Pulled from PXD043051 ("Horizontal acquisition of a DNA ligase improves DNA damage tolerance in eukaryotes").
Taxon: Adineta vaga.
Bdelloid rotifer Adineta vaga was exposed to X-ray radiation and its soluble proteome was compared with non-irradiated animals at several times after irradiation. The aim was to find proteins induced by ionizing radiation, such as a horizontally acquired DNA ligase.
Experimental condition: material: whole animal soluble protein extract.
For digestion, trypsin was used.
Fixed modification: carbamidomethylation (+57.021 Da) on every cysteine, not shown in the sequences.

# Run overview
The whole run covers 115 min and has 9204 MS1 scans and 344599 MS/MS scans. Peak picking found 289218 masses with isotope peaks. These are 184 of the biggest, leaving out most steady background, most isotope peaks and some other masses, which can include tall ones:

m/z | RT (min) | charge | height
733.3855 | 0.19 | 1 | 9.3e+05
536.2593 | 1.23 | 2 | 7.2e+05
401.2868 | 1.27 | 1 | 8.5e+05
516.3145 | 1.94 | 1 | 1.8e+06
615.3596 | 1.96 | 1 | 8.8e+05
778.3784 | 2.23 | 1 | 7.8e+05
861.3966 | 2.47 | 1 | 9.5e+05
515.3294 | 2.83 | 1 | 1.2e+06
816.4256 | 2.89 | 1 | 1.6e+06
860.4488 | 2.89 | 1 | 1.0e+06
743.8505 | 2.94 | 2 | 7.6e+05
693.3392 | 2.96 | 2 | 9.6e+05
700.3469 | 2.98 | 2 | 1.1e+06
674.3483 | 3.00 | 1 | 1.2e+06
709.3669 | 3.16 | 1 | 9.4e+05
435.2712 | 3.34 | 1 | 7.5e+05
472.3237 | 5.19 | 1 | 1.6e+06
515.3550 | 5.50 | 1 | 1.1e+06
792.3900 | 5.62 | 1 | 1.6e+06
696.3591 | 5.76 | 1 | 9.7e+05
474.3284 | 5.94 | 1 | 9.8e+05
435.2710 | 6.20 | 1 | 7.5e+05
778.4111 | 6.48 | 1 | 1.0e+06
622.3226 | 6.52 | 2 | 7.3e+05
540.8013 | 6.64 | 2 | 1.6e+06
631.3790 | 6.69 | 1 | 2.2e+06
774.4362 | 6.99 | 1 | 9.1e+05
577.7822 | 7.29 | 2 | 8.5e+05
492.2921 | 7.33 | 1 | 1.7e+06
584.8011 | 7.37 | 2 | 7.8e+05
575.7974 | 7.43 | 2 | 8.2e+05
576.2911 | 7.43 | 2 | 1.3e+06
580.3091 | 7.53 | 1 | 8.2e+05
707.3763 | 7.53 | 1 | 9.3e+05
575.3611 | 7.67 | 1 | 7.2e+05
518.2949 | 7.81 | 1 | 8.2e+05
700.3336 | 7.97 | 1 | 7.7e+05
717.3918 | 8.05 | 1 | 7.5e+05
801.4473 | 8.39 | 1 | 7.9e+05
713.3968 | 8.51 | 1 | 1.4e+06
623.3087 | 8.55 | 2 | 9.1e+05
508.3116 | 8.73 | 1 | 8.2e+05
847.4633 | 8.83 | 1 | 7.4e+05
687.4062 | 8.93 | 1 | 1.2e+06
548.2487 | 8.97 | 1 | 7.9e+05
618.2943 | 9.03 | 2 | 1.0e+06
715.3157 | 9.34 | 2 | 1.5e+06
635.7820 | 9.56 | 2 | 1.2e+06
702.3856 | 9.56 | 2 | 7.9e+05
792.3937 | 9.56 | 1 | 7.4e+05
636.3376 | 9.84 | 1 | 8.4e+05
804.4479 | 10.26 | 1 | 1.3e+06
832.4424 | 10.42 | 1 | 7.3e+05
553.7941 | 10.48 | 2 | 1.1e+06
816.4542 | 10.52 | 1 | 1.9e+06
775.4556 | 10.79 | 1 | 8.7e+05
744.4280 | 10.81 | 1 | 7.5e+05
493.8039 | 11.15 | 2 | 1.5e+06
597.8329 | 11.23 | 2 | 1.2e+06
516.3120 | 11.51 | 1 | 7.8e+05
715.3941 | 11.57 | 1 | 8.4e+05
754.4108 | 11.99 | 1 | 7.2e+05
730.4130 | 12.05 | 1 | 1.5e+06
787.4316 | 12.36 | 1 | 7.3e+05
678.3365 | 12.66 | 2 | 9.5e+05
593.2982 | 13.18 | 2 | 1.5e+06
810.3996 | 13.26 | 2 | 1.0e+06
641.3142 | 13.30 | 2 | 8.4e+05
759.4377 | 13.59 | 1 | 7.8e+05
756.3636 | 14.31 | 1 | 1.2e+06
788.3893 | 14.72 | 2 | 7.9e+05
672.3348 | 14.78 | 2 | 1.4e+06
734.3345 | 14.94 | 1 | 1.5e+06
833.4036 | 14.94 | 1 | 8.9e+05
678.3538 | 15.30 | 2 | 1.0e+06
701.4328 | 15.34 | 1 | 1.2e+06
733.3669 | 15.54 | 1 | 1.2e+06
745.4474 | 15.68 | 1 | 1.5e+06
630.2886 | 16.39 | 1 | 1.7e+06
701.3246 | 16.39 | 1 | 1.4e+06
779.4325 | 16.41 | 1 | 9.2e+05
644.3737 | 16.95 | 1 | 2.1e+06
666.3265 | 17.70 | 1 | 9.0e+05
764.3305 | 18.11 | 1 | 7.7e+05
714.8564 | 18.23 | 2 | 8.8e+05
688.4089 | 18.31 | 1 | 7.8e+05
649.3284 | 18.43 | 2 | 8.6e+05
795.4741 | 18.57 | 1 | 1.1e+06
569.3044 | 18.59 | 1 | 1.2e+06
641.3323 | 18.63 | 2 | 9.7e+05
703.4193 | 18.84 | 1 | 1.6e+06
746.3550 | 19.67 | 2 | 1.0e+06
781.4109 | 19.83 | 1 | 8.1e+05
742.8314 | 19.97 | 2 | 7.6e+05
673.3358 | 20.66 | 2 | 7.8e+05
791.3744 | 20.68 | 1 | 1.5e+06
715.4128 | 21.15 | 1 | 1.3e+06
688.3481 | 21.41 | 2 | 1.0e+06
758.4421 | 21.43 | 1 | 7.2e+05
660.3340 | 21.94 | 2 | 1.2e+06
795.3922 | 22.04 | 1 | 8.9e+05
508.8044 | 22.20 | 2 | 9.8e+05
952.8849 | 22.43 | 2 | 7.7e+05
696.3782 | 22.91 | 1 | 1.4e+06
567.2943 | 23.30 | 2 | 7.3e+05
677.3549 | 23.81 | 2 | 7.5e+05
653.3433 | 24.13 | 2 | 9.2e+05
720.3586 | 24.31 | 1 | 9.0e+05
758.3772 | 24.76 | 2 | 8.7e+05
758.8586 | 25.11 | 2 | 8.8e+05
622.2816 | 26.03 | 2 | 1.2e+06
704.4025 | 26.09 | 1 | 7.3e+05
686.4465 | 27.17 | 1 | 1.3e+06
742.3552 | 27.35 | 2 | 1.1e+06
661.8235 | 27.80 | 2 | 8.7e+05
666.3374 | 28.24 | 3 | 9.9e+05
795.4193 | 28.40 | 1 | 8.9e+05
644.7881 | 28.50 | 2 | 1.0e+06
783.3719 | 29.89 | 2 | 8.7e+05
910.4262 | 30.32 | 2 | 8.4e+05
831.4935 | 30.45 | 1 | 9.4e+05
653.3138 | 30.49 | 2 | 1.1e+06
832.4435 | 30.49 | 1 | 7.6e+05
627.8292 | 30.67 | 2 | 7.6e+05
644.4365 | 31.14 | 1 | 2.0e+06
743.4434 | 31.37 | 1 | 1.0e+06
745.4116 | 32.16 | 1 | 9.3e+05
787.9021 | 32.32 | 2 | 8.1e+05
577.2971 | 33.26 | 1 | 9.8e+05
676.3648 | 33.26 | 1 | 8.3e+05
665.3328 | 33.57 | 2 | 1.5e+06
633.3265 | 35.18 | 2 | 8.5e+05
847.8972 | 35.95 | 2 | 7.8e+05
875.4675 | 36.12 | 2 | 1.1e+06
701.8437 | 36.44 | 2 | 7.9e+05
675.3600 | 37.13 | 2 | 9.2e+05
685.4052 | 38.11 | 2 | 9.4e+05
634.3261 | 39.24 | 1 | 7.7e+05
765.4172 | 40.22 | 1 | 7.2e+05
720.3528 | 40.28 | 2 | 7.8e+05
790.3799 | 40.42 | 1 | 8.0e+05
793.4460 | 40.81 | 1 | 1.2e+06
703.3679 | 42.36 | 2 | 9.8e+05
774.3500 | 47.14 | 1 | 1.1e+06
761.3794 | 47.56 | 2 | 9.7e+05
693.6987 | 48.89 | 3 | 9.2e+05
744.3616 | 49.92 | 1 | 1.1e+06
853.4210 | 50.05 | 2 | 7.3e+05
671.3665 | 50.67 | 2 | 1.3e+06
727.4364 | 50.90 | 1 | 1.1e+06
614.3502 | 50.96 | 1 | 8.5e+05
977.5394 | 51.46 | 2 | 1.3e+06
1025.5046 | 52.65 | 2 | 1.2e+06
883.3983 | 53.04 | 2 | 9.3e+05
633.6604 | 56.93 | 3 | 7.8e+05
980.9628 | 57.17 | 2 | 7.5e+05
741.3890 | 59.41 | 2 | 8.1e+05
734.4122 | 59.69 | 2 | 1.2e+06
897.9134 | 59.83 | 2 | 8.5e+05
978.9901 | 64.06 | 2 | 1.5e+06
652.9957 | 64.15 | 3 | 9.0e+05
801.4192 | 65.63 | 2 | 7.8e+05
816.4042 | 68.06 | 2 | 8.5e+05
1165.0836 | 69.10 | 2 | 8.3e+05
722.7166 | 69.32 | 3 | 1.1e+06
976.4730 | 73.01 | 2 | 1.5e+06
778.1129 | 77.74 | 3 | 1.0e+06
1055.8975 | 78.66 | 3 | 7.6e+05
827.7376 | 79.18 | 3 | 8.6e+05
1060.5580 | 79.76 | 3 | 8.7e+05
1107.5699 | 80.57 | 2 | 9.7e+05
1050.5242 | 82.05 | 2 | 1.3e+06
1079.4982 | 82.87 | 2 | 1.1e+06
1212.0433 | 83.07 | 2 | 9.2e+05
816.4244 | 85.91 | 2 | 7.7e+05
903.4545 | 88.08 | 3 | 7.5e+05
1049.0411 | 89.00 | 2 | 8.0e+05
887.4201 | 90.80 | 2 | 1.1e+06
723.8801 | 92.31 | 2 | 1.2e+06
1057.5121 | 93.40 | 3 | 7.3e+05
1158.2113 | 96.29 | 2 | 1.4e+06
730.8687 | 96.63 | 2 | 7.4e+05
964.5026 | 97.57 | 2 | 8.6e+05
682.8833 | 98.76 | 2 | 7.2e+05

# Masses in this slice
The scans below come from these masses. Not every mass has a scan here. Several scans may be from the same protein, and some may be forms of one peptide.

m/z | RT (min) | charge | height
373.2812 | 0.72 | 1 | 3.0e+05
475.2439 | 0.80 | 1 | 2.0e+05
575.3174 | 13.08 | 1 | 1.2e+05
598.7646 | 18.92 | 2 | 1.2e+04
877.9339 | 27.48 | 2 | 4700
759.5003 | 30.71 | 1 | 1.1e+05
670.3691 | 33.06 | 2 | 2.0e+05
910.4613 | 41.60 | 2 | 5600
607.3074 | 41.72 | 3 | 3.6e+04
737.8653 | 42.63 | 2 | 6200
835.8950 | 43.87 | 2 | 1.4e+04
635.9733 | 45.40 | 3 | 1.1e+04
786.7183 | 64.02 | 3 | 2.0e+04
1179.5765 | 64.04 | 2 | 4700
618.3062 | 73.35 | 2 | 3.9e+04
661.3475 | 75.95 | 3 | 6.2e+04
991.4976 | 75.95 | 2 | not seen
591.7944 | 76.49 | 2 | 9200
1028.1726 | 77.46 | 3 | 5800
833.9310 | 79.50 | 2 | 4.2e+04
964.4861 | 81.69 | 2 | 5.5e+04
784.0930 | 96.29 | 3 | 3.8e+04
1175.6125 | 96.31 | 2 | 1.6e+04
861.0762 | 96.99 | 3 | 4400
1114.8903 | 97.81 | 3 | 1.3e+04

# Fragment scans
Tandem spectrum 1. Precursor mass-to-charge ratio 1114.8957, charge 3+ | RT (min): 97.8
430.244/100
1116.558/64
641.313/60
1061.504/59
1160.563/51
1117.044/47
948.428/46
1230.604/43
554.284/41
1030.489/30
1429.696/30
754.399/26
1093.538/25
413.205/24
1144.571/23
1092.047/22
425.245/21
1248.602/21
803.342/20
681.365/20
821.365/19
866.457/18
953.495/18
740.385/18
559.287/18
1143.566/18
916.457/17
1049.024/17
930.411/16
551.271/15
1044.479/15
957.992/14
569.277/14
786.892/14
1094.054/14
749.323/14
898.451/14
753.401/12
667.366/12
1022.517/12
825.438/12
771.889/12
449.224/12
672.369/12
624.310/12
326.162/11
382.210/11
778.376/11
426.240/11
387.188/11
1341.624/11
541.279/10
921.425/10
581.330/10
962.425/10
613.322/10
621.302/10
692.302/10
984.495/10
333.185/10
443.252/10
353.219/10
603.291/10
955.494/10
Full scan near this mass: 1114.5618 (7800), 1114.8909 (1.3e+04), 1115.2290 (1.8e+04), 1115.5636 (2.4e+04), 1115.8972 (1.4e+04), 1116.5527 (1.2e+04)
Peptide: VYWENGAQIISPLDAQIAQSIEENLEPWK at M+1
Assignment confidence: tentative, 50%
Lower-ranked matches: VYWENGAQIISPLDAQIAQ[Deamidated]SIEENLEPWK (doubtful, 15%); VYWENGAQIISPLDAQ[Deamidated]IAQSIEENLEPWK (doubtful, 15%); VYWENGAQIISPLDAQIAQSIEEN[Deamidated]LEPWK (doubtful, 5%)
From: Phosphoglucomutase-2 (EDS130_LOCUS36944, A0A815LVW8, Adineta ricciae)
Assigned peaks (first sequence): 430.244 (y3 +PWK) | 559.287 (y4 +E) | 672.369 (y5 +L) | 692.302 (b5) | 749.323 (b6 +G) | 948.428 (b8 +AQ) | 1061.504 (b9 +I) | 541.279 (y4-H2O) | 803.342 (b7-NH3) | 930.411 (b8-H2O) | 413.205 (internal SPLD)

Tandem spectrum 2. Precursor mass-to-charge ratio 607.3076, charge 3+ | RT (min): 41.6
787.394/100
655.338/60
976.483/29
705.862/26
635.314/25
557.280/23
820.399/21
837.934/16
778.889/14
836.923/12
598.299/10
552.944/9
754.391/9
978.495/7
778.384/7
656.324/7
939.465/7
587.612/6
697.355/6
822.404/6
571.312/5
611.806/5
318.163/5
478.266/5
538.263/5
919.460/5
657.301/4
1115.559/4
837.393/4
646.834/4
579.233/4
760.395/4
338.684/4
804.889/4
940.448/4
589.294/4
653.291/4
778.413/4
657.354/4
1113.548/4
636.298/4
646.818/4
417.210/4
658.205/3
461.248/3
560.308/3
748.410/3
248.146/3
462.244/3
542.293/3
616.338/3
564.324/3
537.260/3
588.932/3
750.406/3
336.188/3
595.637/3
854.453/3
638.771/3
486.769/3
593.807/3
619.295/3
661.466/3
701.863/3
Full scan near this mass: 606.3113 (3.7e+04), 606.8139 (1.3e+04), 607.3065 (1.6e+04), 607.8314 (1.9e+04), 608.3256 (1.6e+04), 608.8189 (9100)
Peptide: FVYTPVHGVGQPYAER
Assignment confidence: confident, 99%
Lower-ranked matches: none
From: Phosphoglucomutase-2 (EDS130_LOCUS36944, A0A815LVW8, Adineta ricciae)
Assigned peaks: 538.263 (y4) | 635.314 (y5 +P) | 318.163 (y5++) | 820.399 (y7 +GQ) | 919.460 (y8 +V) | 976.483 (y9 +G) | 1113.548 (y10 +H) | 557.280 (y10++) | 655.338 (y12++ +PV) | 705.862 (y13++ +T) | 787.394 (y14++ +Y) | 836.923 (y15++ +V) | 598.299 (y11-NH3++) | 646.818 (y12-NH3++) | 697.355 (y13-NH3++) | 778.384 (y14-H2O++) | 778.889 (y14-NH3++)

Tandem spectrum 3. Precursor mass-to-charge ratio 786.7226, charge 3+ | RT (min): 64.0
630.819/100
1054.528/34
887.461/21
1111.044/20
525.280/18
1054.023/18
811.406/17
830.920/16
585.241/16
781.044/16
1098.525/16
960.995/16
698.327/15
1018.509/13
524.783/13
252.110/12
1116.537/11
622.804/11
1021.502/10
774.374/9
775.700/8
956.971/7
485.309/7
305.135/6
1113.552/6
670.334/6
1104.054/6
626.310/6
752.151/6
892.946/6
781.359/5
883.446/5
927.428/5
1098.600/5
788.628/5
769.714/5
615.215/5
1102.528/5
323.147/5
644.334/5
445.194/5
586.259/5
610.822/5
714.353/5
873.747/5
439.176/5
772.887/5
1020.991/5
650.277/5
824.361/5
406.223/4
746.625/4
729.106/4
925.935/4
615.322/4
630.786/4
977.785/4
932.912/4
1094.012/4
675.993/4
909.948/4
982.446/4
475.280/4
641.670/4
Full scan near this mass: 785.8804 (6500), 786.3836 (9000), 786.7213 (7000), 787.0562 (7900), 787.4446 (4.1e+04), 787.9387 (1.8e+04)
Peptide: HNADFIIATDPDADRFALAER
Assignment confidence: fairly confident, 90%
Lower-ranked matches: none
From: Phosphoglucomutase-2 (EDS130_LOCUS36944, A0A815LVW8, Adineta ricciae)
Assigned peaks: 524.783 (y9++) | 630.819 (y11++ +PD) | 774.374 (y14++ +ATD) | 830.920 (y15++ +I) | 887.461 (y16++ +I) | 960.995 (y17++ +F) | 1018.509 (y18++ +D) | 1054.023 (y19++ +A) | 1111.044 (y20++ +N) | 252.110 (b2 +HN) | 323.147 (b3 +A) | 585.241 (b5 +DF) | 698.327 (b6 +I) | 811.406 (b7 +I) | 1098.525 (b10 +ATD) | 1102.528 (y20-NH3++) | 305.135 (b3-H2O) | 927.428 (b17-NH3++) | 670.334 (a6) | 781.044 (precursor-NH3+++) | 1054.528 (y19++ 13C)

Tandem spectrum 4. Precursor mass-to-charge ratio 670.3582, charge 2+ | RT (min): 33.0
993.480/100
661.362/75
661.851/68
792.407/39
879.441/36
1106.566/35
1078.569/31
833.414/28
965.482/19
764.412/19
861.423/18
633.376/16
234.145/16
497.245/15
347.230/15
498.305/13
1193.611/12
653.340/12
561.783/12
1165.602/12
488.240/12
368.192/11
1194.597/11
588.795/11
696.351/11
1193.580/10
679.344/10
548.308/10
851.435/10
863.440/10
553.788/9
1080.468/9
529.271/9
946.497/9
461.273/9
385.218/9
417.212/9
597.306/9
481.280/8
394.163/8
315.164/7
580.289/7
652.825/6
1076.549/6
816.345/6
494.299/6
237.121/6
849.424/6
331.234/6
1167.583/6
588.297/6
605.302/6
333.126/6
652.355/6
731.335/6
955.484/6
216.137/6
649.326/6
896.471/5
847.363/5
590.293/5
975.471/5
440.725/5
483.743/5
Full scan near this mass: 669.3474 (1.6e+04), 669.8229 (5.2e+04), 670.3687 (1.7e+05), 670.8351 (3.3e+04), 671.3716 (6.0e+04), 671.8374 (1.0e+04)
Peptide: IRDLYMSNLSK
Assignment confidence: confident, 99%
Lower-ranked matches: none
From: Phosphoglucomutase-2 (EDS130_LOCUS36944, A0A815LVW8, Adineta ricciae)
Assigned peaks: 234.145 (y2 +SK) | 347.230 (y3 +L) | 461.273 (y4 +N) | 548.308 (y5 +S) | 679.344 (y6 +M) | 955.484 (y8 +LY) | 385.218 (b3 +IRD) | 498.305 (b4 +L) | 661.362 (b5 +Y) | 792.407 (b6 +M) | 879.441 (b7 +S) | 993.480 (b8 +N) | 497.245 (b8++) | 1106.566 (b9 +L) | 553.788 (b9++) | 1193.611 (b10 +S) | 597.306 (b10++) | 216.137 (y2-H2O) | 605.302 (y10-NH3++) | 368.192 (b3-NH3) | 481.280 (b4-NH3) | 861.423 (b7-H2O) | 975.471 (b8-H2O) | 488.240 (b8-H2O++) | 588.297 (b10-H2O++) | 588.795 (b10-NH3++) | 633.376 (a5) | 764.412 (a6) | 1078.569 (a9) | 1165.602 (a10) | 661.851 (precursor-NH3++) | 315.164 (internal SNL)

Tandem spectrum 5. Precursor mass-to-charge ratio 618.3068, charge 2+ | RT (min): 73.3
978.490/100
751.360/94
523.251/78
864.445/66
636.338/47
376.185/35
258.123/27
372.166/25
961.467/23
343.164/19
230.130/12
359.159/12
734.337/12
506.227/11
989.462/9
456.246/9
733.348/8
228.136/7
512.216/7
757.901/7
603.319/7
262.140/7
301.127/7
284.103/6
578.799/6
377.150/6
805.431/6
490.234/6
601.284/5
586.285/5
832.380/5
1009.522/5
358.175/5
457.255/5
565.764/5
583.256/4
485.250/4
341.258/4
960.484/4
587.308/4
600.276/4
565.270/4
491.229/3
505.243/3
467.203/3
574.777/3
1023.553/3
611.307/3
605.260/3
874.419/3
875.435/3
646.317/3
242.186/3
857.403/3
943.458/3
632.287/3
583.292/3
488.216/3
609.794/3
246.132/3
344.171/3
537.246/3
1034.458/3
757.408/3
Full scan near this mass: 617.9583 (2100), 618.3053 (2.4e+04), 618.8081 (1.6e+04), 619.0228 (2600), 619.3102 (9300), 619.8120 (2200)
Peptide: AWNLDIFNDK
Assignment confidence: confident, 99%
Lower-ranked matches: none
From: Phosphoglucomutase-2 (EDS130_LOCUS36944, A0A815LVW8, Adineta ricciae)
Assigned peaks: 262.140 (y2 +DK) | 376.185 (y3 +N) | 523.251 (y4 +F) | 636.338 (y5 +I) | 751.360 (y6 +D) | 864.445 (y7 +L) | 978.490 (y8 +N) | 258.123 (b2 +AW) | 372.166 (b3 +N) | 485.250 (b4 +L) | 600.276 (b5 +D) | 358.175 (y3-H2O) | 359.159 (y3-NH3) | 505.243 (y4-H2O) | 506.227 (y4-NH3) | 733.348 (y6-H2O) | 734.337 (y6-NH3) | 960.484 (y8-H2O) | 961.467 (y8-NH3) | 583.256 (b5-NH3) | 230.130 (a2) | 344.171 (a3) | 457.255 (a4) | 609.794 (precursor-NH3++) | 228.136 (internal NL) | 301.127 (internal WN) | 343.164 (internal NLD) | 456.246 (internal NLDI)

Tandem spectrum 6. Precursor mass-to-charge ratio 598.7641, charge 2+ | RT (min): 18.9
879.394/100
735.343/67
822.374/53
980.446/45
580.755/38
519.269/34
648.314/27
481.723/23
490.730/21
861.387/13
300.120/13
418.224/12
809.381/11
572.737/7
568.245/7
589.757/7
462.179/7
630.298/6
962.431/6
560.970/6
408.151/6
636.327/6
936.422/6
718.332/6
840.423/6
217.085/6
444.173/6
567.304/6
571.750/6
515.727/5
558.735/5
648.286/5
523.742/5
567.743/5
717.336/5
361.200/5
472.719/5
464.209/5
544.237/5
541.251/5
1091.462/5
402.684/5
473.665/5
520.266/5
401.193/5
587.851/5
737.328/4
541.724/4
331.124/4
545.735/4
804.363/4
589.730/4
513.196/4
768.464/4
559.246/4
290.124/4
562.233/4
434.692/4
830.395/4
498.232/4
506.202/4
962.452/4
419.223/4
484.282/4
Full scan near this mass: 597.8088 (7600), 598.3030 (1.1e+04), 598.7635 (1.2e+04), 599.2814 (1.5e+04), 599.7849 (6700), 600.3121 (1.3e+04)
Peptide: unidentified

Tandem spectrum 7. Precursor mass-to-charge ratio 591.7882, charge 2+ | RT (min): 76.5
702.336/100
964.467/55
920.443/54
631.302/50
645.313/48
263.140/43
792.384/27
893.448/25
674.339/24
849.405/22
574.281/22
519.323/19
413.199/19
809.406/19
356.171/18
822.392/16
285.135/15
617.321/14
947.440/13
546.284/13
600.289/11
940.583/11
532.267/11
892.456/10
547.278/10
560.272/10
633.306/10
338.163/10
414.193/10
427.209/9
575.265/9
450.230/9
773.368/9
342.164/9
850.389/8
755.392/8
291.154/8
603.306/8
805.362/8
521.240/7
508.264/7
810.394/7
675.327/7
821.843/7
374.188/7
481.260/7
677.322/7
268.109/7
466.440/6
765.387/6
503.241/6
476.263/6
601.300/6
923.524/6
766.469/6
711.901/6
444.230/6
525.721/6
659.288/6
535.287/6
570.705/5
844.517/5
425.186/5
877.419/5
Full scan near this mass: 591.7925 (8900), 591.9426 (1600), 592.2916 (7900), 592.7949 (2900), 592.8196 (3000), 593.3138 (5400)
Peptide: AFAAFHFQPF
Assignment confidence: confident, 99%
Lower-ranked matches: none
From: Phosphoglucomutase-2 (EDS130_LOCUS36944, A0A815LVW8, Adineta ricciae)
Assigned peaks: 263.140 (y2 +PF) | 675.327 (y5 +HFQ) | 338.163 (y5++) | 822.392 (y6 +F) | 893.448 (y7 +A) | 964.467 (y8 +A) | 508.264 (b5) | 645.313 (b6 +H) | 792.384 (b7 +F) | 920.443 (b8 +Q) | 521.240 (y4-NH3) | 805.362 (y6-NH3) | 947.440 (y8-NH3) | 617.321 (a6) | 356.171 (internal AFH) | 427.209 (internal AAFH) | 503.241 (internal AFHF)

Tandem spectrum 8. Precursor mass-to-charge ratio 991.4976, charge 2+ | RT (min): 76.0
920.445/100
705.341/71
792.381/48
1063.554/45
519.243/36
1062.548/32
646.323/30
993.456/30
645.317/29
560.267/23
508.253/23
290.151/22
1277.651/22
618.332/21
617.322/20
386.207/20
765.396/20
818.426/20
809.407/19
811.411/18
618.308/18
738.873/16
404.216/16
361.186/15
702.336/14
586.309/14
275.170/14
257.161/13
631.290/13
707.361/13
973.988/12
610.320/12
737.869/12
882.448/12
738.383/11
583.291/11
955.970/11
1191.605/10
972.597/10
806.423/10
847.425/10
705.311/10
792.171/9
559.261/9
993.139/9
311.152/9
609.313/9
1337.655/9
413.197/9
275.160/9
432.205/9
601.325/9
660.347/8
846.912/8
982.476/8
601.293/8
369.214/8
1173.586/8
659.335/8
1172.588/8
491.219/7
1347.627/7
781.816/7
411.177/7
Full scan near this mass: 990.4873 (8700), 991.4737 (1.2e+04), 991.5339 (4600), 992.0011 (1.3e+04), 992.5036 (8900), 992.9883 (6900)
Relative to scan 7, the neutral mass is about 799.42 Da heavier. The peaks in common include that scan's b5, b6, b7 and b8. Shifted by that mass, divided by the ion's charge: that scan's y2 to 1062.548 (y9 here), y5++ to 737.869 (y12++ here).
Peptide: AFAAFHFQPFISVDEQK
Assignment confidence: confident, 99%
Lower-ranked matches: none
From: Phosphoglucomutase-2 (EDS130_LOCUS36944, A0A815LVW8, Adineta ricciae)
Assigned peaks: 275.170 (y2 +QK) | 404.216 (y3 +E) | 519.243 (y4 +D) | 618.308 (y5 +V) | 705.341 (y6 +S) | 818.426 (y7 +I) | 1062.548 (y9 +PF) | 1337.655 (y11 +FQ) | 737.869 (y12++ +H) | 811.411 (y13++ +F) | 846.912 (y14++ +A) | 882.448 (y15++ +A) | 955.970 (y16++ +F) | 290.151 (b3 +AFA) | 361.186 (b4 +A) | 508.253 (b5 +F) | 645.317 (b6 +H) | 792.381 (b7 +F) | 920.445 (b8 +Q) | 1277.651 (b11 +PFI) | 257.161 (y2-H2O) | 386.207 (y3-H2O) | 601.293 (y5-NH3) | 1172.588 (y10-H2O) | 1173.586 (y10-NH3) | 660.347 (y11-H2O++) | 1347.627 (b12-NH3) | 617.322 (a6) | 982.476 (precursor-H2O++) | 432.205 (internal FHF)

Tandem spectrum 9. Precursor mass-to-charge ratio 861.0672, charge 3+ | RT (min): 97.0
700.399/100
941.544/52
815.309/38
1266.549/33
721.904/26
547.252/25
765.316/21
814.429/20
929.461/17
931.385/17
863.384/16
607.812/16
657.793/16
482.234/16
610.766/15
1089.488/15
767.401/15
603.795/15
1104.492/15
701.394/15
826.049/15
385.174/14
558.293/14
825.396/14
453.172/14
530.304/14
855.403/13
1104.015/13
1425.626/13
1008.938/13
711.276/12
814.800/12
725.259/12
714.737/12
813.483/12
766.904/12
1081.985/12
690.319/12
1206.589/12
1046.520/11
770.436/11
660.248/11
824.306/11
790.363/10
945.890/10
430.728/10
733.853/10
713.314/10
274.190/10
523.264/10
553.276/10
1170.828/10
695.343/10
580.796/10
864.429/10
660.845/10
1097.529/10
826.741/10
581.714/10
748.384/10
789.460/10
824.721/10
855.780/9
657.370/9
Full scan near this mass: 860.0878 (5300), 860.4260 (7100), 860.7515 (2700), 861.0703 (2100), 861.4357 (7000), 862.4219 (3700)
Peptide: HVLFAFEEAIGFMCDPENVLDK
Assignment confidence: fairly confident, 90%
Lower-ranked matches: none
From: a variant or close relative of Phosphoglucomutase-2 (EDS130_LOCUS36944, A0A815LVW8, Adineta ricciae)
Assigned peaks: 814.429 (y7) | 929.461 (y8 +D) | 1089.488 (y9 +C) | 610.766 (y10++ +M) | 607.812 (b11++) | 1104.015 (b19++) | 855.403 (precursor-NH3+++)

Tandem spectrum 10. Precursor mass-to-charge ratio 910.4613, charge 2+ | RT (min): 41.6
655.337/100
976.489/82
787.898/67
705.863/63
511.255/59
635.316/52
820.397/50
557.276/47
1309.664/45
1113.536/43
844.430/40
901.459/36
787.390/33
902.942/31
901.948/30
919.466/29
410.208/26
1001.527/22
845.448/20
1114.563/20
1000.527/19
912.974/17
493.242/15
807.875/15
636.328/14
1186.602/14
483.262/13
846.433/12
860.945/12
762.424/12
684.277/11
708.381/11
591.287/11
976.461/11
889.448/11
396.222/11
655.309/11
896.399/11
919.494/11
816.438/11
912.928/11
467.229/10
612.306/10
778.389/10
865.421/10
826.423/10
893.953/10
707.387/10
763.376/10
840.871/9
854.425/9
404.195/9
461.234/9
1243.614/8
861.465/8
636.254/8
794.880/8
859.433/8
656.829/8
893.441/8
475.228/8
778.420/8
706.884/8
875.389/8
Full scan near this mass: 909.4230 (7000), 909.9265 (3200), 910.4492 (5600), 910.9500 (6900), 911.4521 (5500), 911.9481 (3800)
The same neutral mass as scan 2, at another charge and at about the same time. Recurring here: that scan's y7, y8, y9, y10, y10++, y12++, y13++ and y14++.
Peptide: FVYTPVHGVGQPYAER
Assignment confidence: confident, 99%
Lower-ranked matches: none
From: Phosphoglucomutase-2 (EDS130_LOCUS36944, A0A815LVW8, Adineta ricciae)
Assigned peaks: 635.316 (y5) | 763.376 (y6 +Q) | 820.397 (y7 +G) | 919.466 (y8 +V) | 976.489 (y9 +G) | 1113.536 (y10 +H) | 557.276 (y10++) | 1309.664 (y12 +PV) | 655.337 (y12++) | 705.863 (y13++ +T) | 787.390 (y14++ +Y) | 410.208 (b3 +FVY) | 511.255 (b4 +T) | 844.430 (b7 +PVH) | 901.459 (b8 +G) | 1000.527 (b9 +V) | 778.389 (y14-H2O++) | 493.242 (b4-H2O) | 826.423 (b7-H2O) | 483.262 (a4) | 816.438 (a7) | 901.948 (precursor-NH3++) | 1001.527 (b9 13C)

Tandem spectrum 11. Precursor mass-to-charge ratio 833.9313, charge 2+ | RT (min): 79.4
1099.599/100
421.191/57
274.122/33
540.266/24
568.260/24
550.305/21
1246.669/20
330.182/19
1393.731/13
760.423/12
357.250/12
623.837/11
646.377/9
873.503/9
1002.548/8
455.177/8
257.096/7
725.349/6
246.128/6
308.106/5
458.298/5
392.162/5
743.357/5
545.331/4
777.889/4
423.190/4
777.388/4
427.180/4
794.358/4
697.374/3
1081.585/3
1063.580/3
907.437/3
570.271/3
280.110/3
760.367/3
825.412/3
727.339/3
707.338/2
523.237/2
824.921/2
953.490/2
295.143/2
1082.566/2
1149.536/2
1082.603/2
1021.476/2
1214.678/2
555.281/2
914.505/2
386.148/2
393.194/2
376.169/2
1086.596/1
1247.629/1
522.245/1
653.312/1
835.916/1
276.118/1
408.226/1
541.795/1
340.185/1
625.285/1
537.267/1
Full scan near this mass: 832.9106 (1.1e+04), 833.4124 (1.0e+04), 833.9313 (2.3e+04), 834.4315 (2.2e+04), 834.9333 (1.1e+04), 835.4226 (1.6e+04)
Peptide: none found

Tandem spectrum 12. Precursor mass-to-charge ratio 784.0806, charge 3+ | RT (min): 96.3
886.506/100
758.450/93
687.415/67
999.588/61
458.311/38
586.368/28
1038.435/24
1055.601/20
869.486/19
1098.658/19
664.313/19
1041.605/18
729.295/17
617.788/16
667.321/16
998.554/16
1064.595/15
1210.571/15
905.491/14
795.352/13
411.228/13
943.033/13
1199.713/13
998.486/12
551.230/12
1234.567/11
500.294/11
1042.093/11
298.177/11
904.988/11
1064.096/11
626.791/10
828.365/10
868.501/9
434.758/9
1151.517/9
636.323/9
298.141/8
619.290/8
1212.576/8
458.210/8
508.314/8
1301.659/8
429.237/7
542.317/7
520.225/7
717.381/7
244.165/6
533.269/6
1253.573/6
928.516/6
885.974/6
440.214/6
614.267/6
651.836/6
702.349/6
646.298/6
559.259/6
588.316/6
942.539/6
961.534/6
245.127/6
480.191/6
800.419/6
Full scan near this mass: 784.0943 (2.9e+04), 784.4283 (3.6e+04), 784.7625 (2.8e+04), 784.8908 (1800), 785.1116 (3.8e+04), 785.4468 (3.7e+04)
Peptide: MGSGFALMNELTVIQATQGLLR
Assignment confidence: leaning, 65%
Lower-ranked matches: MGSGFALMNELTVIQATQGLIR (doubtful, 30%)
From: a variant or close relative of Phosphoglucomutase-2 (EDS130_LOCUS36944, A0A815LVW8, Adineta ricciae)
Assigned peaks (first sequence): 458.311 (y4) | 586.368 (y5 +Q) | 687.415 (y6 +T) | 758.450 (y7 +A) | 886.506 (y8 +Q) | 999.588 (y9 +I) | 500.294 (y9++) | 1098.658 (y10 +V) | 1199.713 (y11 +T) | 480.191 (b5) | 551.230 (b6 +A) | 664.313 (b7 +L) | 795.352 (b8 +M) | 1038.435 (b10 +NE) | 1151.517 (b11 +L) | 868.501 (y8-H2O) | 869.486 (y8-NH3) | 434.758 (y8-H2O++) | 646.298 (b7-H2O) | 1234.567 (b12-H2O)

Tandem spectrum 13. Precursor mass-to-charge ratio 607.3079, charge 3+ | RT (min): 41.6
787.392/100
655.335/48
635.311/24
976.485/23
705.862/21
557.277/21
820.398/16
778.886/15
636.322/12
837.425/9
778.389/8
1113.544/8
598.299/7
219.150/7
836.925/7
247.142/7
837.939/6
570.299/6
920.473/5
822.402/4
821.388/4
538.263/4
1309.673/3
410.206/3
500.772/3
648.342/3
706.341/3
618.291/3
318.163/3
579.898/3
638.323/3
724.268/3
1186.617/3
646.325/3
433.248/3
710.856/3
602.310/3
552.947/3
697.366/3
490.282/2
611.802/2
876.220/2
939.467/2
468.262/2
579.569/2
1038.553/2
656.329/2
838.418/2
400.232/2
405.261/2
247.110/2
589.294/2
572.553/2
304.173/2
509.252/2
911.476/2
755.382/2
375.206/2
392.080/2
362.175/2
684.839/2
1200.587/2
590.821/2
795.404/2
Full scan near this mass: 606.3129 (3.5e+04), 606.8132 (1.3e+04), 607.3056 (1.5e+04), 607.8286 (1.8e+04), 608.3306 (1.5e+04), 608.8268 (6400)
Same precursor as scan 2 and at about the same time. Recurring here: that scan's y7, y9, y10, y10++, y12++, y13++, y14++ and y15++.
Peptide: FVYTPVHGVGQPYAER
Assignment confidence: confident, 99%
Lower-ranked matches: none
From: Phosphoglucomutase-2 (EDS130_LOCUS36944, A0A815LVW8, Adineta ricciae)
Assigned peaks: 375.206 (y3 +AER) | 538.263 (y4 +Y) | 635.311 (y5 +P) | 318.163 (y5++) | 820.398 (y7 +GQ) | 976.485 (y9 +GV) | 1113.544 (y10 +H) | 557.277 (y10++) | 1309.673 (y12 +PV) | 655.335 (y12++) | 705.862 (y13++ +T) | 787.392 (y14++ +Y) | 836.925 (y15++ +V) | 247.142 (b2 +FV) | 410.206 (b3 +Y) | 500.772 (b9++) | 618.291 (y5-NH3) | 598.299 (y11-NH3++) | 646.325 (y12-H2O++) | 778.389 (y14-H2O++) | 778.886 (y14-NH3++) | 219.150 (a2) | 837.425 (y15++ 13C)

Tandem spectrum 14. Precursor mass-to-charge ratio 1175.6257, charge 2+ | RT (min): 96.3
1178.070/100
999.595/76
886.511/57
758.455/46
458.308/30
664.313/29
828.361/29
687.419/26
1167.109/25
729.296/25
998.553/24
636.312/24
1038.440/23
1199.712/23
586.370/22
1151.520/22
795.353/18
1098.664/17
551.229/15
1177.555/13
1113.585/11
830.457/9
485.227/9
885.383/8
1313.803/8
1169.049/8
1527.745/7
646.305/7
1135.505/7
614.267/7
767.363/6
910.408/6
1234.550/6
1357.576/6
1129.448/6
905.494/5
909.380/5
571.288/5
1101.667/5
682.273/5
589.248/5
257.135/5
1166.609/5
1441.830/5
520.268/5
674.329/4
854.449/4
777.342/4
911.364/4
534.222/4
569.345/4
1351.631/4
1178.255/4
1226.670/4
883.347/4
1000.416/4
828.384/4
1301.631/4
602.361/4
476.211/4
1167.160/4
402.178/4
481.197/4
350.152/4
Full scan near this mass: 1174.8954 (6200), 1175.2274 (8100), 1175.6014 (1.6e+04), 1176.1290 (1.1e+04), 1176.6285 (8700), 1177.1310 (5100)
Peptide: MGSGFALMNELTVIQATQGLLR
Assignment confidence: leaning, 65%
Lower-ranked matches: MGSGFALMNELTVIQATQGLIR (doubtful, 30%)
From: a variant or close relative of Phosphoglucomutase-2 (EDS130_LOCUS36944, A0A815LVW8, Adineta ricciae)
Assigned peaks (first sequence): 458.308 (y4) | 586.370 (y5 +Q) | 687.419 (y6 +T) | 758.455 (y7 +A) | 886.511 (y8 +Q) | 999.595 (y9 +I) | 1098.664 (y10 +V) | 1199.712 (y11 +T) | 1441.830 (y13 +EL) | 551.229 (b6) | 664.313 (b7 +L) | 795.353 (b8 +M) | 1038.440 (b10 +NE) | 1151.520 (b11 +L) | 1351.631 (b13 +TV) | 569.345 (y5-NH3) | 646.305 (b7-H2O) | 777.342 (b8-H2O) | 1234.550 (b12-H2O) | 767.363 (a8) | 1166.609 (precursor-H2O++) | 1167.109 (precursor-NH3++)

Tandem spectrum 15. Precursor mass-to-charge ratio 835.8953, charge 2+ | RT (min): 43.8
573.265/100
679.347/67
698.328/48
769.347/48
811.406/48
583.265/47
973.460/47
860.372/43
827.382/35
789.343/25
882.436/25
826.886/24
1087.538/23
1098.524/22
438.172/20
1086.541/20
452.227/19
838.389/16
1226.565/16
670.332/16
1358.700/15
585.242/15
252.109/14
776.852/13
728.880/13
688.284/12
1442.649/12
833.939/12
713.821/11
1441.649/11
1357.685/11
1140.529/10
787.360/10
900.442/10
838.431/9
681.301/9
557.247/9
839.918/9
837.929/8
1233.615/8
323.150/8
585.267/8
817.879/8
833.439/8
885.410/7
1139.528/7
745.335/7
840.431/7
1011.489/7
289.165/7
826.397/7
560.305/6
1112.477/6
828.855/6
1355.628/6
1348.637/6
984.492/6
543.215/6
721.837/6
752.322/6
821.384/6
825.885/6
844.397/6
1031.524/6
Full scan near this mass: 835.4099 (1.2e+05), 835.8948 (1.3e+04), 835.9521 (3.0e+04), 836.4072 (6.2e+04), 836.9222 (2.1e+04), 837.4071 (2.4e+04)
Relative to scan 3, this peptide measures about 687.37 Da lighter. Shared peaks include scan 3's b2, b3, b5, b6, b7 and b10.
Peptide: HNADFIIATDPDADR
Assignment confidence: confident, 99%
Lower-ranked matches: none
From: Phosphoglucomutase-2 (EDS130_LOCUS36944, A0A815LVW8, Adineta ricciae)
Assigned peaks: 573.265 (y5) | 688.284 (y6 +D) | 789.343 (y7 +T) | 860.372 (y8 +A) | 973.460 (y9 +I) | 1086.541 (y10 +I) | 1233.615 (y11 +F) | 1348.637 (y12 +D) | 252.109 (b2 +HN) | 323.150 (b3 +A) | 438.172 (b4 +D) | 585.242 (b5 +F) | 698.328 (b6 +I) | 811.406 (b7 +I) | 882.436 (b8 +A) | 1098.524 (b10 +TD) | 681.301 (b6-NH3) | 557.247 (a5) | 670.332 (a6) | 826.886 (precursor-H2O++) | 827.382 (precursor-NH3++) | 1087.538 (y10 13C)

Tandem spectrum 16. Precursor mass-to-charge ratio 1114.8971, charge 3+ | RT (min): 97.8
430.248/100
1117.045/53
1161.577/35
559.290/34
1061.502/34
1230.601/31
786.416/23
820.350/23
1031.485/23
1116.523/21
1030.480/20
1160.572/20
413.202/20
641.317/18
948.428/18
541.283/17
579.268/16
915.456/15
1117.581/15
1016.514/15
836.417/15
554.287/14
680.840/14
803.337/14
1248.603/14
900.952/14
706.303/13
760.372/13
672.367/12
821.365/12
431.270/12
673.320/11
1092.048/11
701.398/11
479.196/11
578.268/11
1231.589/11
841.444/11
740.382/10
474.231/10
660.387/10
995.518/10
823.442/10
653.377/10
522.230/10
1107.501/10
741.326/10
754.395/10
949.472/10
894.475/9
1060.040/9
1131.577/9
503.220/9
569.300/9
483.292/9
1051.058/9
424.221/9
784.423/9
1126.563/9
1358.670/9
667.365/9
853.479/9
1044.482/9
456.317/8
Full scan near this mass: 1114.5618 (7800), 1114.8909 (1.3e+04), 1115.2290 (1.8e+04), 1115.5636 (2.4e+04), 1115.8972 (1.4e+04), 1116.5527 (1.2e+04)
Peptide: VYWENGAQIISPLDAQIAQSIEENLEPWK at M+1
Assignment confidence: leaning, 80%
Lower-ranked matches: none
From: Phosphoglucomutase-2 (EDS130_LOCUS36944, A0A815LVW8, Adineta ricciae), if the peptide is right
Assigned peaks: 430.248 (y3 +PWK) | 559.290 (y4 +E) | 672.367 (y5 +L) | 786.416 (y6 +N) | 915.456 (y7 +E) | 1044.482 (y8 +E) | 578.268 (b4) | 820.350 (b7 +NGA) | 948.428 (b8 +Q) | 1061.502 (b9 +I) | 1358.670 (b12 +ISP) | 541.283 (y4-H2O) | 803.337 (b7-NH3) | 413.202 (internal SPLD) | 579.268 (b4 13C)

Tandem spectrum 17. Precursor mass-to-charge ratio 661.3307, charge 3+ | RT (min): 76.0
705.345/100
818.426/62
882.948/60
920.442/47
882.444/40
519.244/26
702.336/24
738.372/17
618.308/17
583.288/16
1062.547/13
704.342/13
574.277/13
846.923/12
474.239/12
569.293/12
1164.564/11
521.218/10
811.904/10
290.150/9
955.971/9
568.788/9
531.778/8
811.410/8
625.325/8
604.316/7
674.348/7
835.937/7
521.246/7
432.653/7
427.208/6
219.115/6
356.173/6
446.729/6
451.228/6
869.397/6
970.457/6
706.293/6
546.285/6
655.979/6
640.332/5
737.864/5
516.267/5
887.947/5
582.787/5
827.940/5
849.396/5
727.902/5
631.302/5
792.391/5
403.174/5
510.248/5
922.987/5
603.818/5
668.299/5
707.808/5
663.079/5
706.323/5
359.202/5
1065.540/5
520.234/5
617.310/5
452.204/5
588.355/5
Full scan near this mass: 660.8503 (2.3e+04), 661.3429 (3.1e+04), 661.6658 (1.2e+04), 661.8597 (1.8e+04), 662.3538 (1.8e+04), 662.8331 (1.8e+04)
Same neutral mass as scan 8, at another charge and at about the same time. Shared peaks include that scan's y6, y7, y9, y12++, y13++, y14++, y15++ and y16++.
Peptide: AFAAFHFQPFISVDEQK
Assignment confidence: confident, 99%
Lower-ranked matches: none
From: Phosphoglucomutase-2 (EDS130_LOCUS36944, A0A815LVW8, Adineta ricciae)
Assigned peaks: 519.244 (y4) | 618.308 (y5 +V) | 705.345 (y6 +S) | 818.426 (y7 +I) | 1062.547 (y9 +PF) | 531.778 (y9++) | 737.864 (y12++ +HFQ) | 811.410 (y13++ +F) | 846.923 (y14++ +A) | 882.444 (y15++ +A) | 955.971 (y16++ +F) | 219.115 (b2 +AF) | 290.150 (b3 +A) | 792.391 (b7) | 920.442 (b8 +Q) | 1164.564 (b10 +PF) | 582.787 (b10++) | 474.239 (y8-H2O++) | 452.204 (b8-NH3++) | 574.277 (b10-NH3++) | 356.173 (internal AFH) | 427.208 (internal AAFH) | 510.248 (internal HFQP) | 882.948 (y15++ 13C)

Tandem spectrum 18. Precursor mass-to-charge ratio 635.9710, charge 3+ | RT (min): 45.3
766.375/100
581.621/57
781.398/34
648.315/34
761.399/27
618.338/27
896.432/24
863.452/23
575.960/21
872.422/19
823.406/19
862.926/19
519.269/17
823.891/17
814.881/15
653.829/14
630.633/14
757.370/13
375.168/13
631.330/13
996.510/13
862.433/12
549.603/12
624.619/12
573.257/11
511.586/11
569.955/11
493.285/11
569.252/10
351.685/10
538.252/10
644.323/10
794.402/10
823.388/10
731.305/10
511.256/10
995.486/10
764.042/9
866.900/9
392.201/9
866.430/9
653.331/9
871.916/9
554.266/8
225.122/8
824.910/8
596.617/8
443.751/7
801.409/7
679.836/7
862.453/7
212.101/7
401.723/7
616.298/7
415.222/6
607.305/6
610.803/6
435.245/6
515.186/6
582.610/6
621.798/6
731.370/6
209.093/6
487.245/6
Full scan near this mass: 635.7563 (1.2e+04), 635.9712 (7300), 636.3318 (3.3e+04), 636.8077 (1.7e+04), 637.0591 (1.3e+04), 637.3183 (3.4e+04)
Peptide: YPNPEEGKETLECAIR
Assignment confidence: confident, 99%
Lower-ranked matches: none
From: Phosphoglucomutase-2 (EDS130_LOCUS36944, A0A815LVW8, Adineta ricciae)
Assigned peaks: 519.269 (y4) | 648.315 (y5 +E) | 761.399 (y6 +L) | 862.453 (y7 +T) | 653.331 (y11++) | 766.375 (y13++ +PE) | 511.256 (y13+++) | 823.388 (y14++ +N) | 871.916 (y15++ +P) | 581.621 (y15+++) | 375.168 (b3 +YPN) | 573.257 (b10++) | 487.245 (y8-H2O++) | 644.323 (y11-H2O++) | 757.370 (y13-H2O++) | 814.881 (y14-NH3++) | 862.926 (y15-H2O++) | 511.586 (y13+++ 13C) | 823.891 (y14++ 13C)

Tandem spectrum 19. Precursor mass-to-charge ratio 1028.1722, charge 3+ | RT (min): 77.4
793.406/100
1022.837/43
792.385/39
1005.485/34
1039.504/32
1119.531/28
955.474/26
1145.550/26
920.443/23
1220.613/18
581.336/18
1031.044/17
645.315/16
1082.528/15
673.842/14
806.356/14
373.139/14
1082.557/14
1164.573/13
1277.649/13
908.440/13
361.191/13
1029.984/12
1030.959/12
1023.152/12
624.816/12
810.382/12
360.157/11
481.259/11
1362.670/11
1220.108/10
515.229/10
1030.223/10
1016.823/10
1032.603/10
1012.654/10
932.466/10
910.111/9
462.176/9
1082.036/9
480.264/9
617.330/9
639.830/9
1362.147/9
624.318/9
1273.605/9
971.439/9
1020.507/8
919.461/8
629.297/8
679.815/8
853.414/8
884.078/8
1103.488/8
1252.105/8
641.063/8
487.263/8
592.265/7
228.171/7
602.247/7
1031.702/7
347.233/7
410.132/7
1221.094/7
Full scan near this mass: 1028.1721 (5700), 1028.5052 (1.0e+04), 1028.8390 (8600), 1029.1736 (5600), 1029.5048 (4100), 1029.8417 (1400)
Against scan 8, the neutral mass is about 1100.51 Da heavier. The peaks in common include that scan's b4, b6, b7, b8 and b11.
Peptide: AFAAFHFQPFISVDEQKNPDPN[Deamidated]FSTVK
Assignment confidence: confident, 98%
Lower-ranked matches: none
From: Phosphoglucomutase-2 (EDS130_LOCUS36944, A0A815LVW8, Adineta ricciae)
Assigned peaks: 347.233 (y3 +TVK) | 581.336 (y5 +FS) | 793.406 (y7 +PN[Deamidated]) | 908.440 (y8 +D) | 1005.485 (y9 +P) | 1119.531 (y10 +N) | 624.318 (y11++ +K) | 810.382 (y14++ +DEQ) | 1082.036 (y19++) | 955.474 (y25+++) | 361.191 (b4) | 645.315 (b6 +FH) | 792.385 (b7 +F) | 920.443 (b8 +Q) | 1164.573 (b10 +PF) | 1277.649 (b11 +I) | 1039.504 (b18++) | 1145.550 (b20++ +PD) | 228.171 (y2-H2O) | 673.842 (b12-H2O++) | 360.157 (internal PN[Deamidated]F) | 373.139 (internal DEQ) | 624.816 (y11++ 13C)

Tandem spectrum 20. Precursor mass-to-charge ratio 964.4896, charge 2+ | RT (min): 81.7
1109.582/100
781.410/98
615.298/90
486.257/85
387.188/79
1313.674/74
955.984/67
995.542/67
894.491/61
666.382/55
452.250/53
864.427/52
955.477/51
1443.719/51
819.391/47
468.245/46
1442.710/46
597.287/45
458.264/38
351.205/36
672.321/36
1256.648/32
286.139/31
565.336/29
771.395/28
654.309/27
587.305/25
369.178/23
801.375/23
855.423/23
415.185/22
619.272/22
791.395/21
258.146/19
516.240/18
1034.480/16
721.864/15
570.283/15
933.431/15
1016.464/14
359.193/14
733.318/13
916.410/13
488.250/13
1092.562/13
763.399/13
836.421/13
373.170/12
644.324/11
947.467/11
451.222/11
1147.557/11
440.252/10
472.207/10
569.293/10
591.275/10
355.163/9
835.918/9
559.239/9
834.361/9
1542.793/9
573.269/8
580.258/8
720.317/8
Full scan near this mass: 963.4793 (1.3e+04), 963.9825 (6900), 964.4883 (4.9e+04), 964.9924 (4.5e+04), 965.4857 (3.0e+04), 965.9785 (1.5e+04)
Peptide: SIGEVEGFNTIDTLTGFK
Assignment confidence: confident, 99%
Lower-ranked matches: none
From: Phosphoglucomutase-2 (EDS130_LOCUS36944, A0A815LVW8, Adineta ricciae)
Assigned peaks: 351.205 (y3 +GFK) | 452.250 (y4 +T) | 565.336 (y5 +L) | 666.382 (y6 +T) | 781.410 (y7 +D) | 894.491 (y8 +I) | 995.542 (y9 +T) | 1109.582 (y10 +N) | 1256.648 (y11 +F) | 1313.674 (y12 +G) | 1442.710 (y13 +E) | 721.864 (y13++) | 771.395 (y14++ +V) | 835.918 (y15++ +E) | 864.427 (y16++ +G) | 258.146 (b3 +SIG) | 387.188 (b4 +E) | 486.257 (b5 +V) | 615.298 (b6 +E) | 672.321 (b7 +G) | 819.391 (b8 +F) | 933.431 (b9 +N) | 1034.480 (b10 +T) | 1147.557 (b11 +I) | 763.399 (y7-H2O) | 1092.562 (y10-NH3) | 855.423 (y16-H2O++) | 369.178 (b4-H2O) | 468.245 (b5-H2O) | 597.287 (b6-H2O) | 654.309 (b7-H2O) | 801.375 (b8-H2O) | 916.410 (b9-NH3) | 1016.464 (b10-H2O) | 359.193 (a4) | 458.264 (a5) | 587.305 (a6) | 644.324 (a7) | 791.395 (a8) | 955.477 (precursor-H2O++) | 955.984 (precursor-NH3++) | 286.139 (internal GEV) | 415.185 (internal GEVE) | 836.421 (y15++ 13C) | 1443.719 (y13 13C)

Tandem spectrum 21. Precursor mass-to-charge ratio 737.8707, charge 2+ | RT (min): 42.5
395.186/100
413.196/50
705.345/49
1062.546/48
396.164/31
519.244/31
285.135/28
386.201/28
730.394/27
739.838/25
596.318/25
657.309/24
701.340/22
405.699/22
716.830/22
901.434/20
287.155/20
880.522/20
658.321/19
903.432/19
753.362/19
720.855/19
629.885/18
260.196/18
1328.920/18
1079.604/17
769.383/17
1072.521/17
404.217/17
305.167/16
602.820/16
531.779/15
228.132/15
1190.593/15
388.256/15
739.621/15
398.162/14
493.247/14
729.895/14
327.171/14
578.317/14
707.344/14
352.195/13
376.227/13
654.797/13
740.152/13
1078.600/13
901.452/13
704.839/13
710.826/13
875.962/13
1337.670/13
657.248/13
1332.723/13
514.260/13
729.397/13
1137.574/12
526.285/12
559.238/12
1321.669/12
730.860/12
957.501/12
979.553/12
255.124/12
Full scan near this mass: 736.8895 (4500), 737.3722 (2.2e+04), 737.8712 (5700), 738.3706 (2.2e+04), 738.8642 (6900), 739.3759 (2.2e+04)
Against scan 17, this peptide measures about 507.24 Da lighter. The peaks in common include scan 17's y4, y6, y9 and y9++. Moved by the same mass: that scan's b8 to 413.196 (b3 here), b10 to 657.309 (b5 here).
Peptide: HFQPFISVDEQK
Assignment confidence: confident, 99%
Lower-ranked matches: none
From: Phosphoglucomutase-2 (EDS130_LOCUS36944, A0A815LVW8, Adineta ricciae)
Assigned peaks: 404.217 (y3 +EQK) | 519.244 (y4 +D) | 705.345 (y6 +SV) | 1062.546 (y9 +PFI) | 531.779 (y9++) | 1190.593 (y10 +Q) | 1337.670 (y11 +F) | 285.135 (b2 +HF) | 413.196 (b3 +Q) | 657.309 (b5 +PF) | 386.201 (y3-H2O) | 395.186 (b3-H2O) | 396.164 (b3-NH3) | 753.362 (b6-NH3)

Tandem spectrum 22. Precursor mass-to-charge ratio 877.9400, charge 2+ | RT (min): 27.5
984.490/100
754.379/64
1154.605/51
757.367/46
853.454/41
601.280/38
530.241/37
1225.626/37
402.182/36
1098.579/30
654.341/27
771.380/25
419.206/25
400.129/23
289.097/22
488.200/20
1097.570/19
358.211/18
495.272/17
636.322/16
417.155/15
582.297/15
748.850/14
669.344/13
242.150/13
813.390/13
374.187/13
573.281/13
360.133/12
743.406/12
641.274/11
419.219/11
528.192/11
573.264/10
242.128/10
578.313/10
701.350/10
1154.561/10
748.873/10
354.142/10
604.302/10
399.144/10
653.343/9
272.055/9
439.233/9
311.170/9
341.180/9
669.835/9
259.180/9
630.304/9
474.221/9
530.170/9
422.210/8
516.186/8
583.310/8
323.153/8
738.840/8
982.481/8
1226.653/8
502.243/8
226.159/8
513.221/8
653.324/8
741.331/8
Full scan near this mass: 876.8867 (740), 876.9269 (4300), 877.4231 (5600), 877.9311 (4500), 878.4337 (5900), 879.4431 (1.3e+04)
Peptide: LQCQAGIMVTASHNPK
Assignment confidence: confident, 99%
Lower-ranked matches: none
From: Phosphoglucomutase-2 (EDS130_LOCUS36944, A0A815LVW8, Adineta ricciae)
Assigned peaks: 358.211 (y3 +NPK) | 495.272 (y4 +H) | 582.297 (y5 +S) | 653.343 (y6 +A) | 754.379 (y7 +T) | 853.454 (y8 +V) | 984.490 (y9 +M) | 1097.570 (y10 +I) | 1154.605 (y11 +G) | 1225.626 (y12 +A) | 757.367 (y14++ +CQ) | 242.150 (b2 +LQ) | 402.182 (b3 +C) | 530.241 (b4 +Q) | 601.280 (b5 +A) | 771.380 (b7 +GI) | 341.180 (y3-NH3) | 636.322 (y6-NH3) | 748.850 (y14-NH3++) | 513.221 (b4-NH3) | 641.274 (b6-NH3) | 374.187 (a3) | 502.243 (a4) | 573.281 (a5) | 289.097 (internal QC) | 360.133 (internal CQA) | 417.155 (internal QCQ)

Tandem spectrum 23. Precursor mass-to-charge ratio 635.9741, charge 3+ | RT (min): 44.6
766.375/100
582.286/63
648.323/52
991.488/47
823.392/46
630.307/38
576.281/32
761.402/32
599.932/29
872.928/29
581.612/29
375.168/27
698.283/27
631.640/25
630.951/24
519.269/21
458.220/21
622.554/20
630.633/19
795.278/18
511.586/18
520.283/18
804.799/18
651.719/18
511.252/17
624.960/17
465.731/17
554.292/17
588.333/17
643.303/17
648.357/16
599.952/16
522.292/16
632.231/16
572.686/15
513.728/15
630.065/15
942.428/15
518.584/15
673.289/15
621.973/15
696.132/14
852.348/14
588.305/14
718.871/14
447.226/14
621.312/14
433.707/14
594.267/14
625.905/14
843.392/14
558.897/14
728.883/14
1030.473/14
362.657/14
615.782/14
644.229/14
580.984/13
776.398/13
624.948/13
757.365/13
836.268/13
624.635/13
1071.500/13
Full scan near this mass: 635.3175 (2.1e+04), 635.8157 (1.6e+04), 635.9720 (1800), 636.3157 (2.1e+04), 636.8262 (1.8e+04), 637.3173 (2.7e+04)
Same precursor as scan 18. Recurring here: scan 18's b3, y4, y5, y6, y13++, y13+++ and y14++.
Peptide: YPNPEEGKETLECAIR
Assignment confidence: fairly confident, 90%
Lower-ranked matches: none
From: Phosphoglucomutase-2 (EDS130_LOCUS36944, A0A815LVW8, Adineta ricciae)
Assigned peaks: 519.269 (y4) | 648.323 (y5 +E) | 761.402 (y6 +L) | 991.488 (y8 +ET) | 766.375 (y13++) | 511.252 (y13+++) | 823.392 (y14++ +N) | 375.168 (b3 +YPN) | 458.220 (b8++) | 757.365 (y13-H2O++) | 513.728 (b9-H2O++) | 630.307 (precursor-NH3+++) | 511.586 (y13+++ 13C)

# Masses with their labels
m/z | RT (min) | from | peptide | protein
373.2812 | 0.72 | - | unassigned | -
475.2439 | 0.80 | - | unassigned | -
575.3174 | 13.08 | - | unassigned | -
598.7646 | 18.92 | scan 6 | unassigned | -
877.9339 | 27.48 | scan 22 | LQCQAGIMVTASHNPK | Phosphoglucomutase-2 (A0A815LVW8)
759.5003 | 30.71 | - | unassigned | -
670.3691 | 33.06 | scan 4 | IRDLYMSNLSK | Phosphoglucomutase-2 (A0A815LVW8)
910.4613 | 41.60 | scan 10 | FVYTPVHGVGQPYAER | Phosphoglucomutase-2 (A0A815LVW8)
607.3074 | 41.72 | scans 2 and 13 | FVYTPVHGVGQPYAER | Phosphoglucomutase-2 (A0A815LVW8)
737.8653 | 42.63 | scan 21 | HFQPFISVDEQK | Phosphoglucomutase-2 (A0A815LVW8)
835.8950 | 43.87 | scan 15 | HNADFIIATDPDADR | Phosphoglucomutase-2 (A0A815LVW8)
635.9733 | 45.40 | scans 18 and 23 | YPNPEEGKETLECAIR | Phosphoglucomutase-2 (A0A815LVW8)
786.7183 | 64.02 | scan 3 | HNADFIIATDPDADRFALAER | Phosphoglucomutase-2 (A0A815LVW8)
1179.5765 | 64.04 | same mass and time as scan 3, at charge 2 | HNADFIIATDPDADRFALAER | Phosphoglucomutase-2 (A0A815LVW8)
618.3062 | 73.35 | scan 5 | AWNLDIFNDK | Phosphoglucomutase-2 (A0A815LVW8)
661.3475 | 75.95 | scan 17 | AFAAFHFQPFISVDEQK | Phosphoglucomutase-2 (A0A815LVW8)
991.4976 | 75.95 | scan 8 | AFAAFHFQPFISVDEQK | Phosphoglucomutase-2 (A0A815LVW8)
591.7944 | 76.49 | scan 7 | AFAAFHFQPF | Phosphoglucomutase-2 (A0A815LVW8)
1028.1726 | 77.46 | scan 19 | AFAAFHFQPFISVDEQKNPDPN[Deamidated]FSTVK | Phosphoglucomutase-2 (A0A815LVW8)
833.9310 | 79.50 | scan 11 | unassigned | -
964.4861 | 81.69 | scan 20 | SIGEVEGFNTIDTLTGFK | Phosphoglucomutase-2 (A0A815LVW8)
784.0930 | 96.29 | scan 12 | MGSGFALMNELTVIQATQGLLR (I or L uncertain) | a variant or close relative of Phosphoglucomutase-2 (A0A815LVW8)
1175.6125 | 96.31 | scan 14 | MGSGFALMNELTVIQATQGLLR (I or L uncertain) | a variant or close relative of Phosphoglucomutase-2 (A0A815LVW8)
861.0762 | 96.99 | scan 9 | HVLFAFEEAIGFMCDPENVLDK | a variant or close relative of Phosphoglucomutase-2 (A0A815LVW8)
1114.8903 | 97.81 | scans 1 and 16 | VYWENGAQIISPLDAQIAQSIEENLEPWK at M+1 (uncertain) | Phosphoglucomutase-2 (A0A815LVW8), if the peptide is right

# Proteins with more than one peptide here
- Scans 1, 2, 3, 4, 5, 7, 8, 9, 10, 12, 13, 14, 15, 17, 18, 19, 20, 21, 22 and 23: 15 peptides of Phosphoglucomutase-2 (EDS130_LOCUS36944, A0A815LVW8, Adineta ricciae) or of its close relatives. Scan 16 may belong here too.